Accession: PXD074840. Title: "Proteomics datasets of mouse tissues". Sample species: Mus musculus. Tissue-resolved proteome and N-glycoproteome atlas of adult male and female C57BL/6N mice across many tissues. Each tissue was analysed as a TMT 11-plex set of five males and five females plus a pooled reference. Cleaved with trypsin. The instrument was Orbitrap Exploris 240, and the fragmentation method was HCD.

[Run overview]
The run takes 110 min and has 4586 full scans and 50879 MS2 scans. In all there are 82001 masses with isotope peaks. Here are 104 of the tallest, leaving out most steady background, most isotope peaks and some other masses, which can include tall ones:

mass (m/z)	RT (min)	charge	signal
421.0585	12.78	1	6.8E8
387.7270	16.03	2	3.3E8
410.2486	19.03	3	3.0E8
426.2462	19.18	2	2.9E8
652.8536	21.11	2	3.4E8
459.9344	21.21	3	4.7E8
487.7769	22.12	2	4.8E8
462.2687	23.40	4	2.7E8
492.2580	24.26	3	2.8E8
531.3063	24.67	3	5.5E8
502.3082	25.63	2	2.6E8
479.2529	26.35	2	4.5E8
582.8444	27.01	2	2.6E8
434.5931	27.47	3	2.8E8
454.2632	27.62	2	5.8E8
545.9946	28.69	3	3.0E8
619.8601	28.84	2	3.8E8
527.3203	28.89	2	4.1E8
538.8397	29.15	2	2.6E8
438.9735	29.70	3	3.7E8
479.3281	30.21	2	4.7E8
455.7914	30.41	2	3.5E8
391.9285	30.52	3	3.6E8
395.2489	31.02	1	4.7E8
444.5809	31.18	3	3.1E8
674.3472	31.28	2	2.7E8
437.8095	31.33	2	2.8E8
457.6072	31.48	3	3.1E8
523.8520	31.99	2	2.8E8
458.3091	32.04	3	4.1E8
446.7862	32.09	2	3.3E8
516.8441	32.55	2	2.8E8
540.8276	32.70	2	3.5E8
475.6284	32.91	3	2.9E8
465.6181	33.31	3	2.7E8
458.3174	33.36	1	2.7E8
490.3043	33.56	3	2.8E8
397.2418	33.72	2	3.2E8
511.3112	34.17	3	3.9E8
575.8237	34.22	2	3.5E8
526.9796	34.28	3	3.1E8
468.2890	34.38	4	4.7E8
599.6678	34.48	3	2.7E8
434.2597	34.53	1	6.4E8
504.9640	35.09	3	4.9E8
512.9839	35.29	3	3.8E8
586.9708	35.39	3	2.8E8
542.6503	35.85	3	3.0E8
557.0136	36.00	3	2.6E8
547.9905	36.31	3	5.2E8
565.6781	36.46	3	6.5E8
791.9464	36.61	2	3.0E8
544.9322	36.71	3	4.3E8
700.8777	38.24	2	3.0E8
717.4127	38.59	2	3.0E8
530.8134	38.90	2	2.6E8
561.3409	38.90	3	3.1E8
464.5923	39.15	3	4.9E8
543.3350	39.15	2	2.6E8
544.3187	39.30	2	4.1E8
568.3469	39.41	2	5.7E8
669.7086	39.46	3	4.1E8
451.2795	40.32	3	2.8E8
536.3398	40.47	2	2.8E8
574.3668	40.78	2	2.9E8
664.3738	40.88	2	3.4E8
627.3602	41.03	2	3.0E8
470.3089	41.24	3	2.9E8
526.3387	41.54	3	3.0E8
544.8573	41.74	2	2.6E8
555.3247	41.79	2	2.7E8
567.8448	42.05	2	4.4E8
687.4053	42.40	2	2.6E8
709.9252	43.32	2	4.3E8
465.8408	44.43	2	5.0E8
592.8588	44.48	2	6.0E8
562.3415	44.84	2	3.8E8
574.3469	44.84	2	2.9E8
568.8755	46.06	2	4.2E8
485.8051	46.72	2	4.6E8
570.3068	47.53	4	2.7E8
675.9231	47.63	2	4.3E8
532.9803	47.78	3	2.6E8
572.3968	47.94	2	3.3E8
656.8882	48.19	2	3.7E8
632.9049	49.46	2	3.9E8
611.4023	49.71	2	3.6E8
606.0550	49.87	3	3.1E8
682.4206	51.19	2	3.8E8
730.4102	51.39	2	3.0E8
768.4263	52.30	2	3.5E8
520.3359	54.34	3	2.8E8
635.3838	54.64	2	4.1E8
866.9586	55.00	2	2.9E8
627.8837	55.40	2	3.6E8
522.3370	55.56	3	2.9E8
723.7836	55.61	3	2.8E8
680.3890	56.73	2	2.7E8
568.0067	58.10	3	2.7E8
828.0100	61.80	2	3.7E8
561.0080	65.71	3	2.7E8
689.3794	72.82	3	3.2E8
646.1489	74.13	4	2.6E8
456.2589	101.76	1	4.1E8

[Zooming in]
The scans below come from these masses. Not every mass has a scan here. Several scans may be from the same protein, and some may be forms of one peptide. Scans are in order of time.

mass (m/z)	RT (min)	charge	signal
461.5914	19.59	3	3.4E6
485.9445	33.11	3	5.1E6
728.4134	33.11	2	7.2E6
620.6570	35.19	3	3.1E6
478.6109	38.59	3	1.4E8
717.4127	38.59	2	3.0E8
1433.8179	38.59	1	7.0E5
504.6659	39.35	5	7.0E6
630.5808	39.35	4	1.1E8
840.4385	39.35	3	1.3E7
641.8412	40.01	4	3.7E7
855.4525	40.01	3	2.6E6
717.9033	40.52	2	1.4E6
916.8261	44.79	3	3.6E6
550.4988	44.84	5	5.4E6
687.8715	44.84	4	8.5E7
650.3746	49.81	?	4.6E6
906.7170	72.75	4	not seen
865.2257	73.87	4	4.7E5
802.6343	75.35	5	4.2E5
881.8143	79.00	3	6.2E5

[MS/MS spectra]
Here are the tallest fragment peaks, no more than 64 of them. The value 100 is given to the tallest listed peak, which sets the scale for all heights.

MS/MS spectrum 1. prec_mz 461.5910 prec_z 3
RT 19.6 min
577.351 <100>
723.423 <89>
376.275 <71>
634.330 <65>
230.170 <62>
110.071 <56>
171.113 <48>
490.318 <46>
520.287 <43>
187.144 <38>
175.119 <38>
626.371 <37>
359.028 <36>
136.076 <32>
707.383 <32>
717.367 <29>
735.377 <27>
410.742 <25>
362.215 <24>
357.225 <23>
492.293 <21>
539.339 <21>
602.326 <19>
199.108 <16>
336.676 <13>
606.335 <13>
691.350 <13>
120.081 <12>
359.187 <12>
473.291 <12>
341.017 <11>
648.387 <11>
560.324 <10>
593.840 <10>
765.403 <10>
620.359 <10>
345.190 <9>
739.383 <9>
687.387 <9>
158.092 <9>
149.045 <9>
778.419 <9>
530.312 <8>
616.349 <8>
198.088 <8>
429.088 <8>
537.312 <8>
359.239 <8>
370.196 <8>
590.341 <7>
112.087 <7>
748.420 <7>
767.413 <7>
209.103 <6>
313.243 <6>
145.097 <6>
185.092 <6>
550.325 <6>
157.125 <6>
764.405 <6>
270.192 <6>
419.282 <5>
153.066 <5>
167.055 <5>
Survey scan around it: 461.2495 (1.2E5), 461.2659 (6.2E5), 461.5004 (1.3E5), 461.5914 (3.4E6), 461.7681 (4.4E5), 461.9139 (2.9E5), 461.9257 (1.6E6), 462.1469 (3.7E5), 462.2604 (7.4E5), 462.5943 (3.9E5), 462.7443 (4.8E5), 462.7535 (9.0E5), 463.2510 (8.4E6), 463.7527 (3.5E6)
Proposed sequence: RLSYNTASNK(+229.16)
Match confidence: secure, 99%
Source protein: Large ribosomal subunit protein eL34 (Rpl34, Q9D1R9)
Annotated peaks:
  112.087 immonium R-17
  136.076 immonium Y
  230.170 tag ion
  270.192 b2
  357.225 b3
  359.187 b6-18^2
  376.275 y1
  473.291 y2-17
  490.318 y2
  492.293 a4
  520.287 b4
  560.324 y3-17
  577.351 y3
  606.335 a5
  634.330 b5
  648.387 y4
  707.383 a6
  717.367 b6-18
  735.377 b6

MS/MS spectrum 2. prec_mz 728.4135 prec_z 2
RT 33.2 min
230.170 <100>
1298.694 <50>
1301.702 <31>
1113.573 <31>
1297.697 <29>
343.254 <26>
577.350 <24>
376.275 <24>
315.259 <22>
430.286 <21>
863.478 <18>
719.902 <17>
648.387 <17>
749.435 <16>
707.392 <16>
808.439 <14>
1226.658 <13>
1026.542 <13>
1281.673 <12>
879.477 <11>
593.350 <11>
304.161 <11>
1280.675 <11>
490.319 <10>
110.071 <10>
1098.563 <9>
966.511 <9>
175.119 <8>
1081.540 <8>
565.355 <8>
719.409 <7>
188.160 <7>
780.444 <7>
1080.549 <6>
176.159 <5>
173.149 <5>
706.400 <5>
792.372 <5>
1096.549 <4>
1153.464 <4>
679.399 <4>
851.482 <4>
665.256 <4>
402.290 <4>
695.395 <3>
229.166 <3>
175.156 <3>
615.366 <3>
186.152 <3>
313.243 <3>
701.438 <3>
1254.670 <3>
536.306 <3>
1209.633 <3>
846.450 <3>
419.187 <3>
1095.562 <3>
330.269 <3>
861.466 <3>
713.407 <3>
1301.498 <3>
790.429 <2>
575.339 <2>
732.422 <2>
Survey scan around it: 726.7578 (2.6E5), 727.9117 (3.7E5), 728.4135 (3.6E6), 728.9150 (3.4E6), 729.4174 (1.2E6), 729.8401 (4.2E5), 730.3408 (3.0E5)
Against scan 1, this peptide measures about 73.06 Da heavier. Recurring here: that scan's y1, y2, y3 and y4. Moved by the same mass: scan 1's b2 to 343.254 (b1 here), b3 to 430.286 (b2 here), b4 to 593.350 (b3 here), b5 to 707.392 (b4 here), b6 to 808.439 (b5 here).
Proposed sequence: (+229.16)-LSYNTASNK(+229.16)
Match confidence: secure, 99%
Source protein: Large ribosomal subunit protein eL34 (Rpl34, Q9D1R9)
Annotated peaks:
  230.170 tag ion
  315.259 a1
  343.254 b1
  376.275 y1
  402.290 a2
  430.286 b2
  490.319 y2
  565.355 a3
  575.339 b3-18
  577.350 y3
  593.350 b3
  648.387 y4
  679.399 a4
  707.392 b4
  719.409 parent-18^2
  719.902 parent-17^2
  749.435 y5
  780.444 a5
  790.429 b5-18
  808.439 b5
  846.450 y6-17
  851.482 a6
  861.466 b6-18
  863.478 y6
  879.477 b6
  966.511 b7
  1026.542 y7
  1080.549 b8
  1095.562 y8-18
  1096.549 y8-17
  1113.573 y8

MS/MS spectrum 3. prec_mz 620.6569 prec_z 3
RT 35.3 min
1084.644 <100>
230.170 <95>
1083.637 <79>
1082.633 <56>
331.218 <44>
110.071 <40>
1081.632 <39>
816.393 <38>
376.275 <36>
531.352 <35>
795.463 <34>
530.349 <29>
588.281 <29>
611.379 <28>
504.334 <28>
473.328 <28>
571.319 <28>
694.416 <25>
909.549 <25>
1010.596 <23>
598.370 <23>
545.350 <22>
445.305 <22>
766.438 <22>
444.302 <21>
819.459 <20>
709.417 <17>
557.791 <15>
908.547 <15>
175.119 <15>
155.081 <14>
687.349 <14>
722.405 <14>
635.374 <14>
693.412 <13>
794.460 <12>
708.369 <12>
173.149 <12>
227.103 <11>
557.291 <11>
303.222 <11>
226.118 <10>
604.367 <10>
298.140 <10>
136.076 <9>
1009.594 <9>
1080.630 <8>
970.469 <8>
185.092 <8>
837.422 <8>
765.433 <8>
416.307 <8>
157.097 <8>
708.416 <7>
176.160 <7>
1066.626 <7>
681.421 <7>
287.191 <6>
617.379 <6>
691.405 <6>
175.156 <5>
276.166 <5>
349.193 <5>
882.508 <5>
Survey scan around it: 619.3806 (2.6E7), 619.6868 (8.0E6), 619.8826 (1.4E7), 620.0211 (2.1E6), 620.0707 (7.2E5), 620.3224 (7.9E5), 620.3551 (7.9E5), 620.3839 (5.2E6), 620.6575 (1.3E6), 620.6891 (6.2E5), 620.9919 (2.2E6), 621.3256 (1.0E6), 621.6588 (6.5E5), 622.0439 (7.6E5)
Proposed sequence: (+229.16)-DQDVEPGAPSMGAK(+229.16)
Match confidence: secure, 99%
Source protein: Bifunctional glutamate/proline--tRNA ligase (Eprs1, Q8CGC7)
Annotated peaks:
  230.170 tag ion
  376.275 y1
  504.334 y3
  588.281 b3
  635.374 y4
  687.349 b4
  722.405 y5
  816.393 b5
  819.459 y6
  970.469 b7

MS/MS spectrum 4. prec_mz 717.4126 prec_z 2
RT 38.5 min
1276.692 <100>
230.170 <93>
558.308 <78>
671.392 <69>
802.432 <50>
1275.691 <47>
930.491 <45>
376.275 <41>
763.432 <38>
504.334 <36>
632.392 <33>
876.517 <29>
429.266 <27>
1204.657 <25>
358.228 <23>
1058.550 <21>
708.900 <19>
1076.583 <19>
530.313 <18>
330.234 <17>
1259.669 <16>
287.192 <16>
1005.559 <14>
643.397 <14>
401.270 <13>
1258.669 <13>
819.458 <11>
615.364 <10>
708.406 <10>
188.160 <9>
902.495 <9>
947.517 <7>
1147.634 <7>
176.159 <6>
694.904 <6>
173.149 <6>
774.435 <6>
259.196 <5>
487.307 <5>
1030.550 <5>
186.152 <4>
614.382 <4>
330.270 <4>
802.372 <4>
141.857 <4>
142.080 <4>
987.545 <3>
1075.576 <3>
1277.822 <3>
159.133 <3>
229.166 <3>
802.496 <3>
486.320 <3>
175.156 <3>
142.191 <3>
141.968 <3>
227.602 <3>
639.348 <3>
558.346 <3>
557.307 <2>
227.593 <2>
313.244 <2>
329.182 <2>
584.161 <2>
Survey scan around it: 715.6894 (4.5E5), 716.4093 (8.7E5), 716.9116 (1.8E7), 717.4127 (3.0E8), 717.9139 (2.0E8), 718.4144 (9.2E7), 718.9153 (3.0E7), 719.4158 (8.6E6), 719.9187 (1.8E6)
Proposed sequence: (+229.16)-GAAELMQQK(+229.16)
Match confidence: secure, 99%
Source protein: Betaine--homocysteine S-methyltransferase 1 (Bhmt, O35490)
Annotated peaks:
  230.170 tag ion
  259.196 a1
  287.192 b1
  330.234 a2
  358.228 b2
  376.275 y1
  401.270 a3
  429.266 b3
  486.320 y2-18
  487.307 y2-17
  504.334 y2
  530.313 a4
  558.308 b4
  614.382 y3-18
  615.364 y3-17
  632.392 y3
  643.397 a5
  671.392 b5
  708.406 parent-18^2
  708.900 parent-17^2
  763.432 y4
  774.435 a6
  802.432 b6
  876.517 y5
  902.495 a7
  930.491 b7
  987.545 y6-18
  1005.559 y6
  1030.550 a8
  1058.550 b8
  1147.634 y8

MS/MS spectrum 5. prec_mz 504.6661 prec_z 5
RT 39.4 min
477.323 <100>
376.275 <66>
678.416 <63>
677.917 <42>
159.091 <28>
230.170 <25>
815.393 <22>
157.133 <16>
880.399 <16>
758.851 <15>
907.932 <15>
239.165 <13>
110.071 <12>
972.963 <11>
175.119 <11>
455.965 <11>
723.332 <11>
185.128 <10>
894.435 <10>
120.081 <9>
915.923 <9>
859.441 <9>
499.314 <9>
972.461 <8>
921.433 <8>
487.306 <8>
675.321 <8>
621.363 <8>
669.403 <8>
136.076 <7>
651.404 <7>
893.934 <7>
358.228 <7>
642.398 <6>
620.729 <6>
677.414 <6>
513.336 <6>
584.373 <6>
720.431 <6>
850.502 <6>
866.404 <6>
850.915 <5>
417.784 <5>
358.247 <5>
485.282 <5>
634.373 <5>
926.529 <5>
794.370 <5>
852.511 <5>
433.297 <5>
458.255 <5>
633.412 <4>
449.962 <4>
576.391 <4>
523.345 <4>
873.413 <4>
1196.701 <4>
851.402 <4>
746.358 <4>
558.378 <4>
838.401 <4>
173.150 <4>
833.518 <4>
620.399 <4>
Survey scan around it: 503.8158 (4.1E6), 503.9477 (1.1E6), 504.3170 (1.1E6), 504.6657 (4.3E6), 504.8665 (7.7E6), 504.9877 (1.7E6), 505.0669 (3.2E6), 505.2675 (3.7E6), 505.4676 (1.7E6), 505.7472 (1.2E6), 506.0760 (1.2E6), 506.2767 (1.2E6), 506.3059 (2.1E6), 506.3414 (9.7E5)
Proposed sequence: IASGRPYNPSMSRPDAWGVTK(+229.16)
Match confidence: probable, 90%
Source protein: Betaine--homocysteine S-methyltransferase 1 (Bhmt, O35490)
Annotated peaks:
  136.076 immonium Y
  157.133 a2
  159.091 immonium W
  185.128 b2
  230.170 tag ion
  239.165 y2^2
  376.275 y1
  477.323 y2
  485.282 b5
  558.378 y3-18
  576.391 y3
  633.412 y4
  815.393 b15^2
  850.915 b16^2
  859.441 b8
  972.461 b18^2
  972.963 b18^2 isotope

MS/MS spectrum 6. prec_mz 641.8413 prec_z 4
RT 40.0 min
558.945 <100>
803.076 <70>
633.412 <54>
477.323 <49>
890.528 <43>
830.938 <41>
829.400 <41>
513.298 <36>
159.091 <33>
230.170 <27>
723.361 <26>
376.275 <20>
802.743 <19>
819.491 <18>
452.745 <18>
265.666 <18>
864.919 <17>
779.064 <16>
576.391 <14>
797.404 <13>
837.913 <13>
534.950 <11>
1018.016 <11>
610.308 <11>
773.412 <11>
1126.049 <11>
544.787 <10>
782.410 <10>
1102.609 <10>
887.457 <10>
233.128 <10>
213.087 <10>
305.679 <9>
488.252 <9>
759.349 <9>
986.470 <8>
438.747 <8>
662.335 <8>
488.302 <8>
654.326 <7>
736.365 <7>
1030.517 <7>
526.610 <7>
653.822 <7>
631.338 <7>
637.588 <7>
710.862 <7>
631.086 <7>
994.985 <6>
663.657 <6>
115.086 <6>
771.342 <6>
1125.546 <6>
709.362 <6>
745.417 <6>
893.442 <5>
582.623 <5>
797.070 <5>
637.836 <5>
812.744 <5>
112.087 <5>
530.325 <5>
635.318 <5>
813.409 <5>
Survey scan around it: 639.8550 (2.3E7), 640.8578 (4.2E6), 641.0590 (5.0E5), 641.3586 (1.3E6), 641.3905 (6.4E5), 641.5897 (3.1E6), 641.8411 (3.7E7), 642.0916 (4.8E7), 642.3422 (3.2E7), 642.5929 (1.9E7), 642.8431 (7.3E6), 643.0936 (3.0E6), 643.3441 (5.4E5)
Relative to scan 5, the neutral mass is about 45.04 Da heavier. The peaks in common include that scan's y1, y2, y3 and y4. Moved by the same mass, divided by the ion's charge: scan 5's b5 to 530.325 (b3 here), b15^2 to 837.913 (b13^2 here), b18^2 to 994.985 (b16^2 here).
Proposed sequence: (+229.16)-SGRPYNPSMSRPDAWGVTK(+229.16)
Match confidence: secure, 99%
Source protein: Betaine--homocysteine S-methyltransferase 1 (Bhmt, O35490)
Annotated peaks:
  112.087 immonium R-17
  159.091 immonium W
  213.087 int PD
  230.170 tag ion
  265.666 b3^2
  305.679 b4-17^2
  376.275 y1
  452.745 b6^2
  477.323 y2
  488.252 b11^3
  513.298 b3-17
  530.325 b3
  544.787 b8^2
  558.945 b13^3
  576.391 y3
  582.623 b14^3
  610.308 b9^2
  633.412 y4
  637.588 parent-17^4
  637.836 parent-17^4 isotope
  653.822 b10^2
  654.326 b10^2 isotope
  663.657 b16^3
  723.361 b11-17^2
  773.412 b5-17
  782.410 y12^2
  819.491 y5
  829.400 b13-17^2
  830.938 y13^2
  837.913 b13^2
  864.919 b14-17^2
  887.457 b6-17
  890.528 y6
  986.470 b16-17^2
  994.985 b16^2
  1018.016 y16^2
  1102.609 y8

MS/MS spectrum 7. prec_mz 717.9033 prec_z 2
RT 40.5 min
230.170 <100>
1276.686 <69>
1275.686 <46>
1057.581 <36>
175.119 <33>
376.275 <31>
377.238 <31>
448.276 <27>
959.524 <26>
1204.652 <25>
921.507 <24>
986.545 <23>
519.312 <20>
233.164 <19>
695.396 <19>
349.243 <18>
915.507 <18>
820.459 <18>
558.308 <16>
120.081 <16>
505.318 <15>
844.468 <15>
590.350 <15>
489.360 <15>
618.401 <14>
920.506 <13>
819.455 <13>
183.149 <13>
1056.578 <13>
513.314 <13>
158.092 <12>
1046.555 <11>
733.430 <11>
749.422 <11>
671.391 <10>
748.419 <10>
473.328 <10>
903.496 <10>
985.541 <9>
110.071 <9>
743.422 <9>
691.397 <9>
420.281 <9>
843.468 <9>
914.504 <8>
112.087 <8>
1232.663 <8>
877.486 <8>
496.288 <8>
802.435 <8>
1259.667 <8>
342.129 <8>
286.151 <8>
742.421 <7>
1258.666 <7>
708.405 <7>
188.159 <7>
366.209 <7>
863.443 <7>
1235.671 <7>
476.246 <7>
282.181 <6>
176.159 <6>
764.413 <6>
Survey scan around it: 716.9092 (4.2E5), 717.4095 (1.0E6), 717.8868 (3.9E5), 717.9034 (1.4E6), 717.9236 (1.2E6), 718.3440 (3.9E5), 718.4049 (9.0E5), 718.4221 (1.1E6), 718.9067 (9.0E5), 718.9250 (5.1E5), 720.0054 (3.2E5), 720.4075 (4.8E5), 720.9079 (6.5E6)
Compared with scan 4, the neutral mass is about 0.98 Da heavier. Recurring here: scan 4's b4, b5, b6 and y1. Shifted by that mass: scan 4's y2 to 505.318, y4 to 764.413.
Proposed sequence: (+229.16)-GAAELMQQ(+0.98)K(+229.16)
Match confidence: favoured, 70%
Alternatives: another sequence or form, outside chance, 30%
Source protein: Betaine--homocysteine S-methyltransferase 1 (Bhmt, O35490), if the peptide is right
Annotated peaks:
  230.170 tag ion
  376.275 y1
  505.318 y2
  558.308 b4
  671.391 b5
  764.413 y4
  802.435 b6

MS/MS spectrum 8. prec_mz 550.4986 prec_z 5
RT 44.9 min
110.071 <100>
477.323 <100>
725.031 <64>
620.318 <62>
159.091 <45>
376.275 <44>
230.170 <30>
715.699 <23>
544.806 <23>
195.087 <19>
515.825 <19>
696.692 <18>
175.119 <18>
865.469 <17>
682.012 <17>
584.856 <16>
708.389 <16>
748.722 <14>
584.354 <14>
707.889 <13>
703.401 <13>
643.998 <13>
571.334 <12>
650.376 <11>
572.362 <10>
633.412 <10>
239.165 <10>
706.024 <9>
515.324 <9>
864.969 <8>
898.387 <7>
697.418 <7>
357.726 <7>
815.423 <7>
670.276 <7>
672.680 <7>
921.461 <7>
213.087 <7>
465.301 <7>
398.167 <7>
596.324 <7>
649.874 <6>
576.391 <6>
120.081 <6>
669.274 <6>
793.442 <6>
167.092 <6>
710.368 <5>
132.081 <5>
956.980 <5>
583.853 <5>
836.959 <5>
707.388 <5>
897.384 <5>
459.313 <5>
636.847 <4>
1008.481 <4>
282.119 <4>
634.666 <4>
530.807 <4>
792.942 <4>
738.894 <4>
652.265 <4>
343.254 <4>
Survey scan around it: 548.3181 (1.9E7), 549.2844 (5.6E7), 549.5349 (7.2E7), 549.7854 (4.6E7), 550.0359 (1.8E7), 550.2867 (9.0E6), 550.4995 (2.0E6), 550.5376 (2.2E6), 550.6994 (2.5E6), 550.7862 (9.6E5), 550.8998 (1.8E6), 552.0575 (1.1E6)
Relative to scan 5, the neutral mass is about 229.16 Da heavier. The peaks in common include scan 5's y1, y2, y2^2, y3 and y4.
Proposed sequence: (+229.16)-IASGRPYNPSMSRPDAWGVTK(+229.16)
Match confidence: secure, 99%
Source protein: Betaine--homocysteine S-methyltransferase 1 (Bhmt, O35490)
Annotated peaks:
  159.091 immonium W
  213.087 int PD
  230.170 tag ion
  239.165 y2^2
  343.254 b1
  357.726 b5^2
  376.275 y1
  459.313 y2-18
  477.323 y2
  544.806 b8^2
  576.391 y3
  620.318 b15^3
  633.412 y4
  636.847 b10^2
  643.998 b16^3
  697.418 b5-17
  706.024 b17^3
  725.031 b18^3
  738.894 y11^2
  815.423 b13-17^2
  921.461 b15-17^2
  956.980 b16-17^2

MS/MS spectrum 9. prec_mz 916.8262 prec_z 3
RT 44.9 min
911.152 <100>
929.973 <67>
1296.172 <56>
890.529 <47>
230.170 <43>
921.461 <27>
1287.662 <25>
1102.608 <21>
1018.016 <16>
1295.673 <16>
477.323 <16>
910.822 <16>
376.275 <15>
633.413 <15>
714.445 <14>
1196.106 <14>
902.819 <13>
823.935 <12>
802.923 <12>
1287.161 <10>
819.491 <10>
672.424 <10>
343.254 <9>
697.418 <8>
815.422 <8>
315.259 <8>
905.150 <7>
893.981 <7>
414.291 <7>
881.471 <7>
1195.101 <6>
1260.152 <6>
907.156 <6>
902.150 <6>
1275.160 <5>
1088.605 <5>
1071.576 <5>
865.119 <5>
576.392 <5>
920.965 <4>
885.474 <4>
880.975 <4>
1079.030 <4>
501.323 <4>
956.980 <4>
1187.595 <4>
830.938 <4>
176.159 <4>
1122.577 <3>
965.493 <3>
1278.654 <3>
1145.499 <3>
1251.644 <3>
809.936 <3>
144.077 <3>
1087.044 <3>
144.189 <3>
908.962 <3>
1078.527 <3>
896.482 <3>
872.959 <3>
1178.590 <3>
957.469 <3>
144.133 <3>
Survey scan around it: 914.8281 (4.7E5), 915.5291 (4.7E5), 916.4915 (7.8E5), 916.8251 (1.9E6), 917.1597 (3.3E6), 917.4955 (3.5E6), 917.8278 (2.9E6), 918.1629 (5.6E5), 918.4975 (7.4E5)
The same neutral mass as scan 8, in a different charge state and at about the same time. Recurring here: that scan's b1, y1, y2, y3 and y4.
Proposed sequence: (+229.16)-IASGRPYNPSMSRPDAWGVTK(+229.16)
Match confidence: secure, 99%
Source protein: Betaine--homocysteine S-methyltransferase 1 (Bhmt, O35490)
Annotated peaks:
  230.170 tag ion
  315.259 a1
  343.254 b1
  376.275 y1
  414.291 b2
  477.323 y2
  501.323 b3
  576.392 y3
  633.413 y4
  697.418 b5-17
  714.445 b5
  815.422 b13-17^2
  819.491 y5
  823.935 b13^2
  830.938 y13^2
  890.529 y6
  910.822 parent-18^3
  911.152 parent-17^3
  920.965 b15-18^2
  921.461 b15-17^2
  929.973 b15^2
  956.980 b16-17^2
  965.493 b16^2
  1018.016 y16^2
  1071.576 b8-17
  1078.527 b18-17^2
  1079.030 b18-17^2 isotope
  1087.044 b18^2
  1088.605 b8
  1102.608 y8
  1178.590 b20-17^2
  1195.101 y20-17^2

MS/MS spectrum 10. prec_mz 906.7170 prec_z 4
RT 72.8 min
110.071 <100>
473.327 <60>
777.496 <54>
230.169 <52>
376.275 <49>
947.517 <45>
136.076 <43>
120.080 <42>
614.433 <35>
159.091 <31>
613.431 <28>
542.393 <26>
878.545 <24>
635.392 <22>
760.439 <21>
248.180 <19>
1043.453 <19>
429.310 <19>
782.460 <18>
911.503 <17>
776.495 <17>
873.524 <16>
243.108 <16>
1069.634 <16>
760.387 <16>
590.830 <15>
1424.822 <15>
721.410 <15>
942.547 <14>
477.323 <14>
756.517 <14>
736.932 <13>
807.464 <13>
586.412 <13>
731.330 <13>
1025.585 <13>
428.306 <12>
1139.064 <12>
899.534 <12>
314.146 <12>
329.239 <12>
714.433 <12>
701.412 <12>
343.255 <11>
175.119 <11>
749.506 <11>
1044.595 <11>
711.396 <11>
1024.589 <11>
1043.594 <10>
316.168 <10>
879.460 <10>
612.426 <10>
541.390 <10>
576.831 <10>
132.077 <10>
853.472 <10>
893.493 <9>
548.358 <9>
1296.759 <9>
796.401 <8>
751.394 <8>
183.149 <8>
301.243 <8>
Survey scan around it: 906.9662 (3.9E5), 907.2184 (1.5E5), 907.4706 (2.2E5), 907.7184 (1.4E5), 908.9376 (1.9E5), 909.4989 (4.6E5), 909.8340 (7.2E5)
Proposed sequence: (+229.16)-IATTSGLYGTNLMEHTEIDHWLEFSATK(+229.16)
Match confidence: probable, 90%
Source protein: Bifunctional glutamate/proline--tRNA ligase (Eprs1, Q8CGC7)
Annotated peaks:
  110.071 immonium H
  120.080 immonium F
  136.076 immonium Y
  159.091 immonium W
  230.169 tag ion
  343.255 b1
  376.275 y1
  477.323 y2
  548.358 y3
  635.392 y4
  760.439 b6
  782.460 y5
  873.524 b7
  893.493 y6-18
  911.503 y6
  1024.589 y7
  1025.585 y7 isotope
  1139.064 b19^2

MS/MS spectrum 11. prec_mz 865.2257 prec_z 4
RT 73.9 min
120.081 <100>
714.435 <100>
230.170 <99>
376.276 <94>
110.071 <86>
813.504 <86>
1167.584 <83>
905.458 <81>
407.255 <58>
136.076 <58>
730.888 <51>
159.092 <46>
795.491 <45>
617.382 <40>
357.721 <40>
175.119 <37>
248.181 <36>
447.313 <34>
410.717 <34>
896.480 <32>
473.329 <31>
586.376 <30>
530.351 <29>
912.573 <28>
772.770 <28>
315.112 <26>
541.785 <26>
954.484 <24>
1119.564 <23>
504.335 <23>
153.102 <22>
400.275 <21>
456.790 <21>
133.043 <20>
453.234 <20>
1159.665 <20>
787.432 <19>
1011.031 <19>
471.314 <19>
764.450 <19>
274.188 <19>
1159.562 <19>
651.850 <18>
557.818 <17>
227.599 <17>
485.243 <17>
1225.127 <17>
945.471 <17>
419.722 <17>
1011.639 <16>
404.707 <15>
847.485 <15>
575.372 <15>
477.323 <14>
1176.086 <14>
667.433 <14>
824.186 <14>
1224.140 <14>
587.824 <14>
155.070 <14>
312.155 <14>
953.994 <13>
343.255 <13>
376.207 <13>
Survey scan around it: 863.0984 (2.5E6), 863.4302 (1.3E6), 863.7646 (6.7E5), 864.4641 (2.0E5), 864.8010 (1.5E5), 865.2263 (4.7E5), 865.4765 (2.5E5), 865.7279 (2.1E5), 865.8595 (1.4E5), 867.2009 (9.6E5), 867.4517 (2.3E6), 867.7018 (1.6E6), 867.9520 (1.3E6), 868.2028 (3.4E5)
Proposed sequence: (+229.16)-VASVQVVVIPC(+57.02)GITNALSEEDREALMAK(+229.16)
Match confidence: probable, 90%
Source protein: Bifunctional glutamate/proline--tRNA ligase (Eprs1, Q8CGC7)
Annotated peaks:
  133.043 immonium C(cam)
  230.170 tag ion
  315.112 int PC(+57.02)G
  376.276 y1
  400.275 b2
  447.313 y2
  586.376 b4
  714.435 b5
  795.491 b6-18
  813.504 b6
  912.573 b7
  945.471 y15-17^2
  953.994 y15^2
  1011.639 b8
  1167.584 y19^2

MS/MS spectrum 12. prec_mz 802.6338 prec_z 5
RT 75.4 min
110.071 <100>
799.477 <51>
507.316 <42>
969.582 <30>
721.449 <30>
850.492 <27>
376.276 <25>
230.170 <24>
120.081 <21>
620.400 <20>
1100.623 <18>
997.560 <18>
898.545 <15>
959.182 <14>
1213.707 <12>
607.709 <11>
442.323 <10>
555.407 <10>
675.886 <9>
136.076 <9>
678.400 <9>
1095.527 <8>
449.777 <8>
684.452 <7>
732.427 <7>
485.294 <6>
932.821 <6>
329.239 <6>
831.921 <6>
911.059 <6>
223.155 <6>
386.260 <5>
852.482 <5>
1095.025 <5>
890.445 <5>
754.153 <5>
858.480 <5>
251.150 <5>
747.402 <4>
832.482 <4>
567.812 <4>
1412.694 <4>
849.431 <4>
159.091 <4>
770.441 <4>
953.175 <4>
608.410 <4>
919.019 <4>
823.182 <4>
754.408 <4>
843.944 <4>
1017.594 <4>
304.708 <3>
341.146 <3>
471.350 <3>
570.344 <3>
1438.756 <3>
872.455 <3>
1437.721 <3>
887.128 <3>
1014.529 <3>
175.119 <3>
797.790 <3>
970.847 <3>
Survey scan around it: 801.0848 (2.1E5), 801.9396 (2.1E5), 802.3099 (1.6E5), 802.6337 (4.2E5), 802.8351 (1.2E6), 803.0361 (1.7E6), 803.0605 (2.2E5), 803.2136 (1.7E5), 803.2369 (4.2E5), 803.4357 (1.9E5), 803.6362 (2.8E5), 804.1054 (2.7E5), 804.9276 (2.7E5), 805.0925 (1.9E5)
Proposed sequence: (+229.16)-VILEDVAMLHIK(+229.16)PDQFTYTSDHFETIMK(+229.16)
Match confidence: secure, 99%
Source protein: Bifunctional glutamate/proline--tRNA ligase (Eprs1, Q8CGC7)
Annotated peaks:
  110.071 immonium H
  120.081 immonium F
  136.076 immonium Y
  223.155 int LH-28
  230.170 tag ion
  251.150 int LH
  329.239 b1
  341.146 int PDQ
  376.276 y1
  442.323 b2
  471.350 int IK(+229.16)
  507.316 y2
  555.407 b3
  567.812 y7^2
  570.344 int K(+229.16)PD
  607.709 b12^3
  608.410 int HIK(+229.16)
  620.400 y3
  675.886 b10^2
  678.400 b14^3
  684.452 b4
  721.449 y4
  732.427 b11^2
  799.477 b5
  832.482 y5-18
  849.431 y17^3
  850.492 y5
  887.128 y18^3
  898.545 b6
  911.059 b12^2
  932.821 y19^3
  959.182 b21^3
  969.582 b7
  997.560 y6
  1095.025 y16^2
  1095.527 y16^2 isotope
  1100.623 b8
  1213.707 b9
  1437.721 y10

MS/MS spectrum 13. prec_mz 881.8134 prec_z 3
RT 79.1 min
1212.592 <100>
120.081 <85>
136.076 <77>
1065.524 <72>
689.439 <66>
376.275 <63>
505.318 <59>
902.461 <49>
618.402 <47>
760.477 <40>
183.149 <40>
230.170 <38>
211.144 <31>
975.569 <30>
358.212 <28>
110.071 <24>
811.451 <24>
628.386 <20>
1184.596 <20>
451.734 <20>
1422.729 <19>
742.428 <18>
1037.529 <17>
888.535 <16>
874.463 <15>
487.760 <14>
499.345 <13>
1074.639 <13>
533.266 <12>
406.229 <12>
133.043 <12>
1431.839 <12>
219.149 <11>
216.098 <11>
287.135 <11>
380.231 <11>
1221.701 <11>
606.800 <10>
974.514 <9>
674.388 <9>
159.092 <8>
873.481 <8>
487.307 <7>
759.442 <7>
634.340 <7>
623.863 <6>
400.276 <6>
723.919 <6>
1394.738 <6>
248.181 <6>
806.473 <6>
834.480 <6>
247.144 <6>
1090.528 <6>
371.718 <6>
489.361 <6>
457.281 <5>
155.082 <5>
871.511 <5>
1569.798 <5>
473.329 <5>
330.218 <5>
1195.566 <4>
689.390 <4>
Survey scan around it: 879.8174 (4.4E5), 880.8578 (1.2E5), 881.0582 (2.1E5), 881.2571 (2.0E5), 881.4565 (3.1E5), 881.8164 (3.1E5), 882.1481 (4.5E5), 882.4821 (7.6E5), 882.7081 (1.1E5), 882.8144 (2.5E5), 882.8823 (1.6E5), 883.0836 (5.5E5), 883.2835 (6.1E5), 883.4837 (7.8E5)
Proposed sequence: (+229.16)-LGVENC(+57.02)YFPIFVSQAALEK(+229.16)
Match confidence: secure, 99%
Source protein: Bifunctional glutamate/proline--tRNA ligase (Eprs1, Q8CGC7)
Annotated peaks:
  120.081 immonium F
  133.043 immonium C(cam)
  136.076 immonium Y
  183.149 int PI-28
  211.144 int PI
  216.098 int SQ
  219.149 int FV-28
  230.170 tag ion
  247.144 int FV
  287.135 int SQA
  358.212 int FPI
  376.275 y1
  400.276 b2
  457.281 int PIFV
  487.307 y2-18
  499.345 b3
  505.318 y2
  618.402 y3
  628.386 b4
  689.439 y4
  742.428 b5
  760.477 y5
  871.511 y6-17
  874.463 a6
  888.535 y6
  902.461 b6
  975.569 y7
  1037.529 a7
  1065.524 b7
  1074.639 y8
  1184.596 a8
  1195.566 b8-17
  1212.592 b8
  1221.701 y9
  1394.738 a10
  1422.729 b10
  1431.839 y11
  1569.798 b11

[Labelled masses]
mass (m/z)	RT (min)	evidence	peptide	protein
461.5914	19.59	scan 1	RLSYNTASNK(+229.16)	Rpl34
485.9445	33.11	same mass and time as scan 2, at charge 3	(+229.16)-LSYNTASNK(+229.16)	Rpl34
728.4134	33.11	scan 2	(+229.16)-LSYNTASNK(+229.16)	Rpl34
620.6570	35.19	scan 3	(+229.16)-DQDVEPGAPSMGAK(+229.16)	Eprs1
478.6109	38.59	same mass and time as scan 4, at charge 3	(+229.16)-GAAELMQQK(+229.16)	Bhmt
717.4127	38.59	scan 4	(+229.16)-GAAELMQQK(+229.16)	Bhmt
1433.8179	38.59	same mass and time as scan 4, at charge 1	(+229.16)-GAAELMQQK(+229.16)	Bhmt
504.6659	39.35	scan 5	IASGRPYNPSMSRPDAWGVTK(+229.16)	Bhmt
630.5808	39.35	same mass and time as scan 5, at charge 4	IASGRPYNPSMSRPDAWGVTK(+229.16)	Bhmt
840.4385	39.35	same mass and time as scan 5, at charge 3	IASGRPYNPSMSRPDAWGVTK(+229.16)	Bhmt
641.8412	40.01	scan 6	(+229.16)-SGRPYNPSMSRPDAWGVTK(+229.16)	Bhmt
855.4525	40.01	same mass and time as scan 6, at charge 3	(+229.16)-SGRPYNPSMSRPDAWGVTK(+229.16)	Bhmt
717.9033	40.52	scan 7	(+229.16)-GAAELMQQ(+0.98)K(+229.16) (uncertain)	Bhmt, if the peptide is right
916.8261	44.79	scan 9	(+229.16)-IASGRPYNPSMSRPDAWGVTK(+229.16)	Bhmt
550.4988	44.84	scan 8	(+229.16)-IASGRPYNPSMSRPDAWGVTK(+229.16)	Bhmt
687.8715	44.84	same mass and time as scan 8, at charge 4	(+229.16)-IASGRPYNPSMSRPDAWGVTK(+229.16)	Bhmt
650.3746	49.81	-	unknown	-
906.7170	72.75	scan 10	(+229.16)-IATTSGLYGTNLMEHTEIDHWLEFSATK(+229.16)	Eprs1
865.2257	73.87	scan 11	(+229.16)-VASVQVVVIPC(+57.02)GITNALSEEDREALMAK(+229.16)	Eprs1
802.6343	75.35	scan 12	(+229.16)-VILEDVAMLHIK(+229.16)PDQFTYTSDHFETIMK(+229.16)	Eprs1
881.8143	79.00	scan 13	(+229.16)-LGVENC(+57.02)YFPIFVSQAALEK(+229.16)	Eprs1

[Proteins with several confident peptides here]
- Scans 1 and 2: 2 peptides of Large ribosomal subunit protein eL34 (Rpl34, Q9D1R9). These scans cover residues 10-19 of its 117 residues.
- Scans 3, 10, 11, 12 and 13: 5 peptides of Bifunctional glutamate/proline--tRNA ligase (Eprs1, Q8CGC7). These scans cover residues 61-88, 251-278, 1071-1089, 1299-1326 and 1464-1477 of its 1512 residues.
- Scans 4, 5, 6, 8 and 9: 3 peptides of Betaine--homocysteine S-methyltransferase 1 (Bhmt, O35490). These scans cover residues 357-386 of its 407 residues. Scan 7 may belong here too.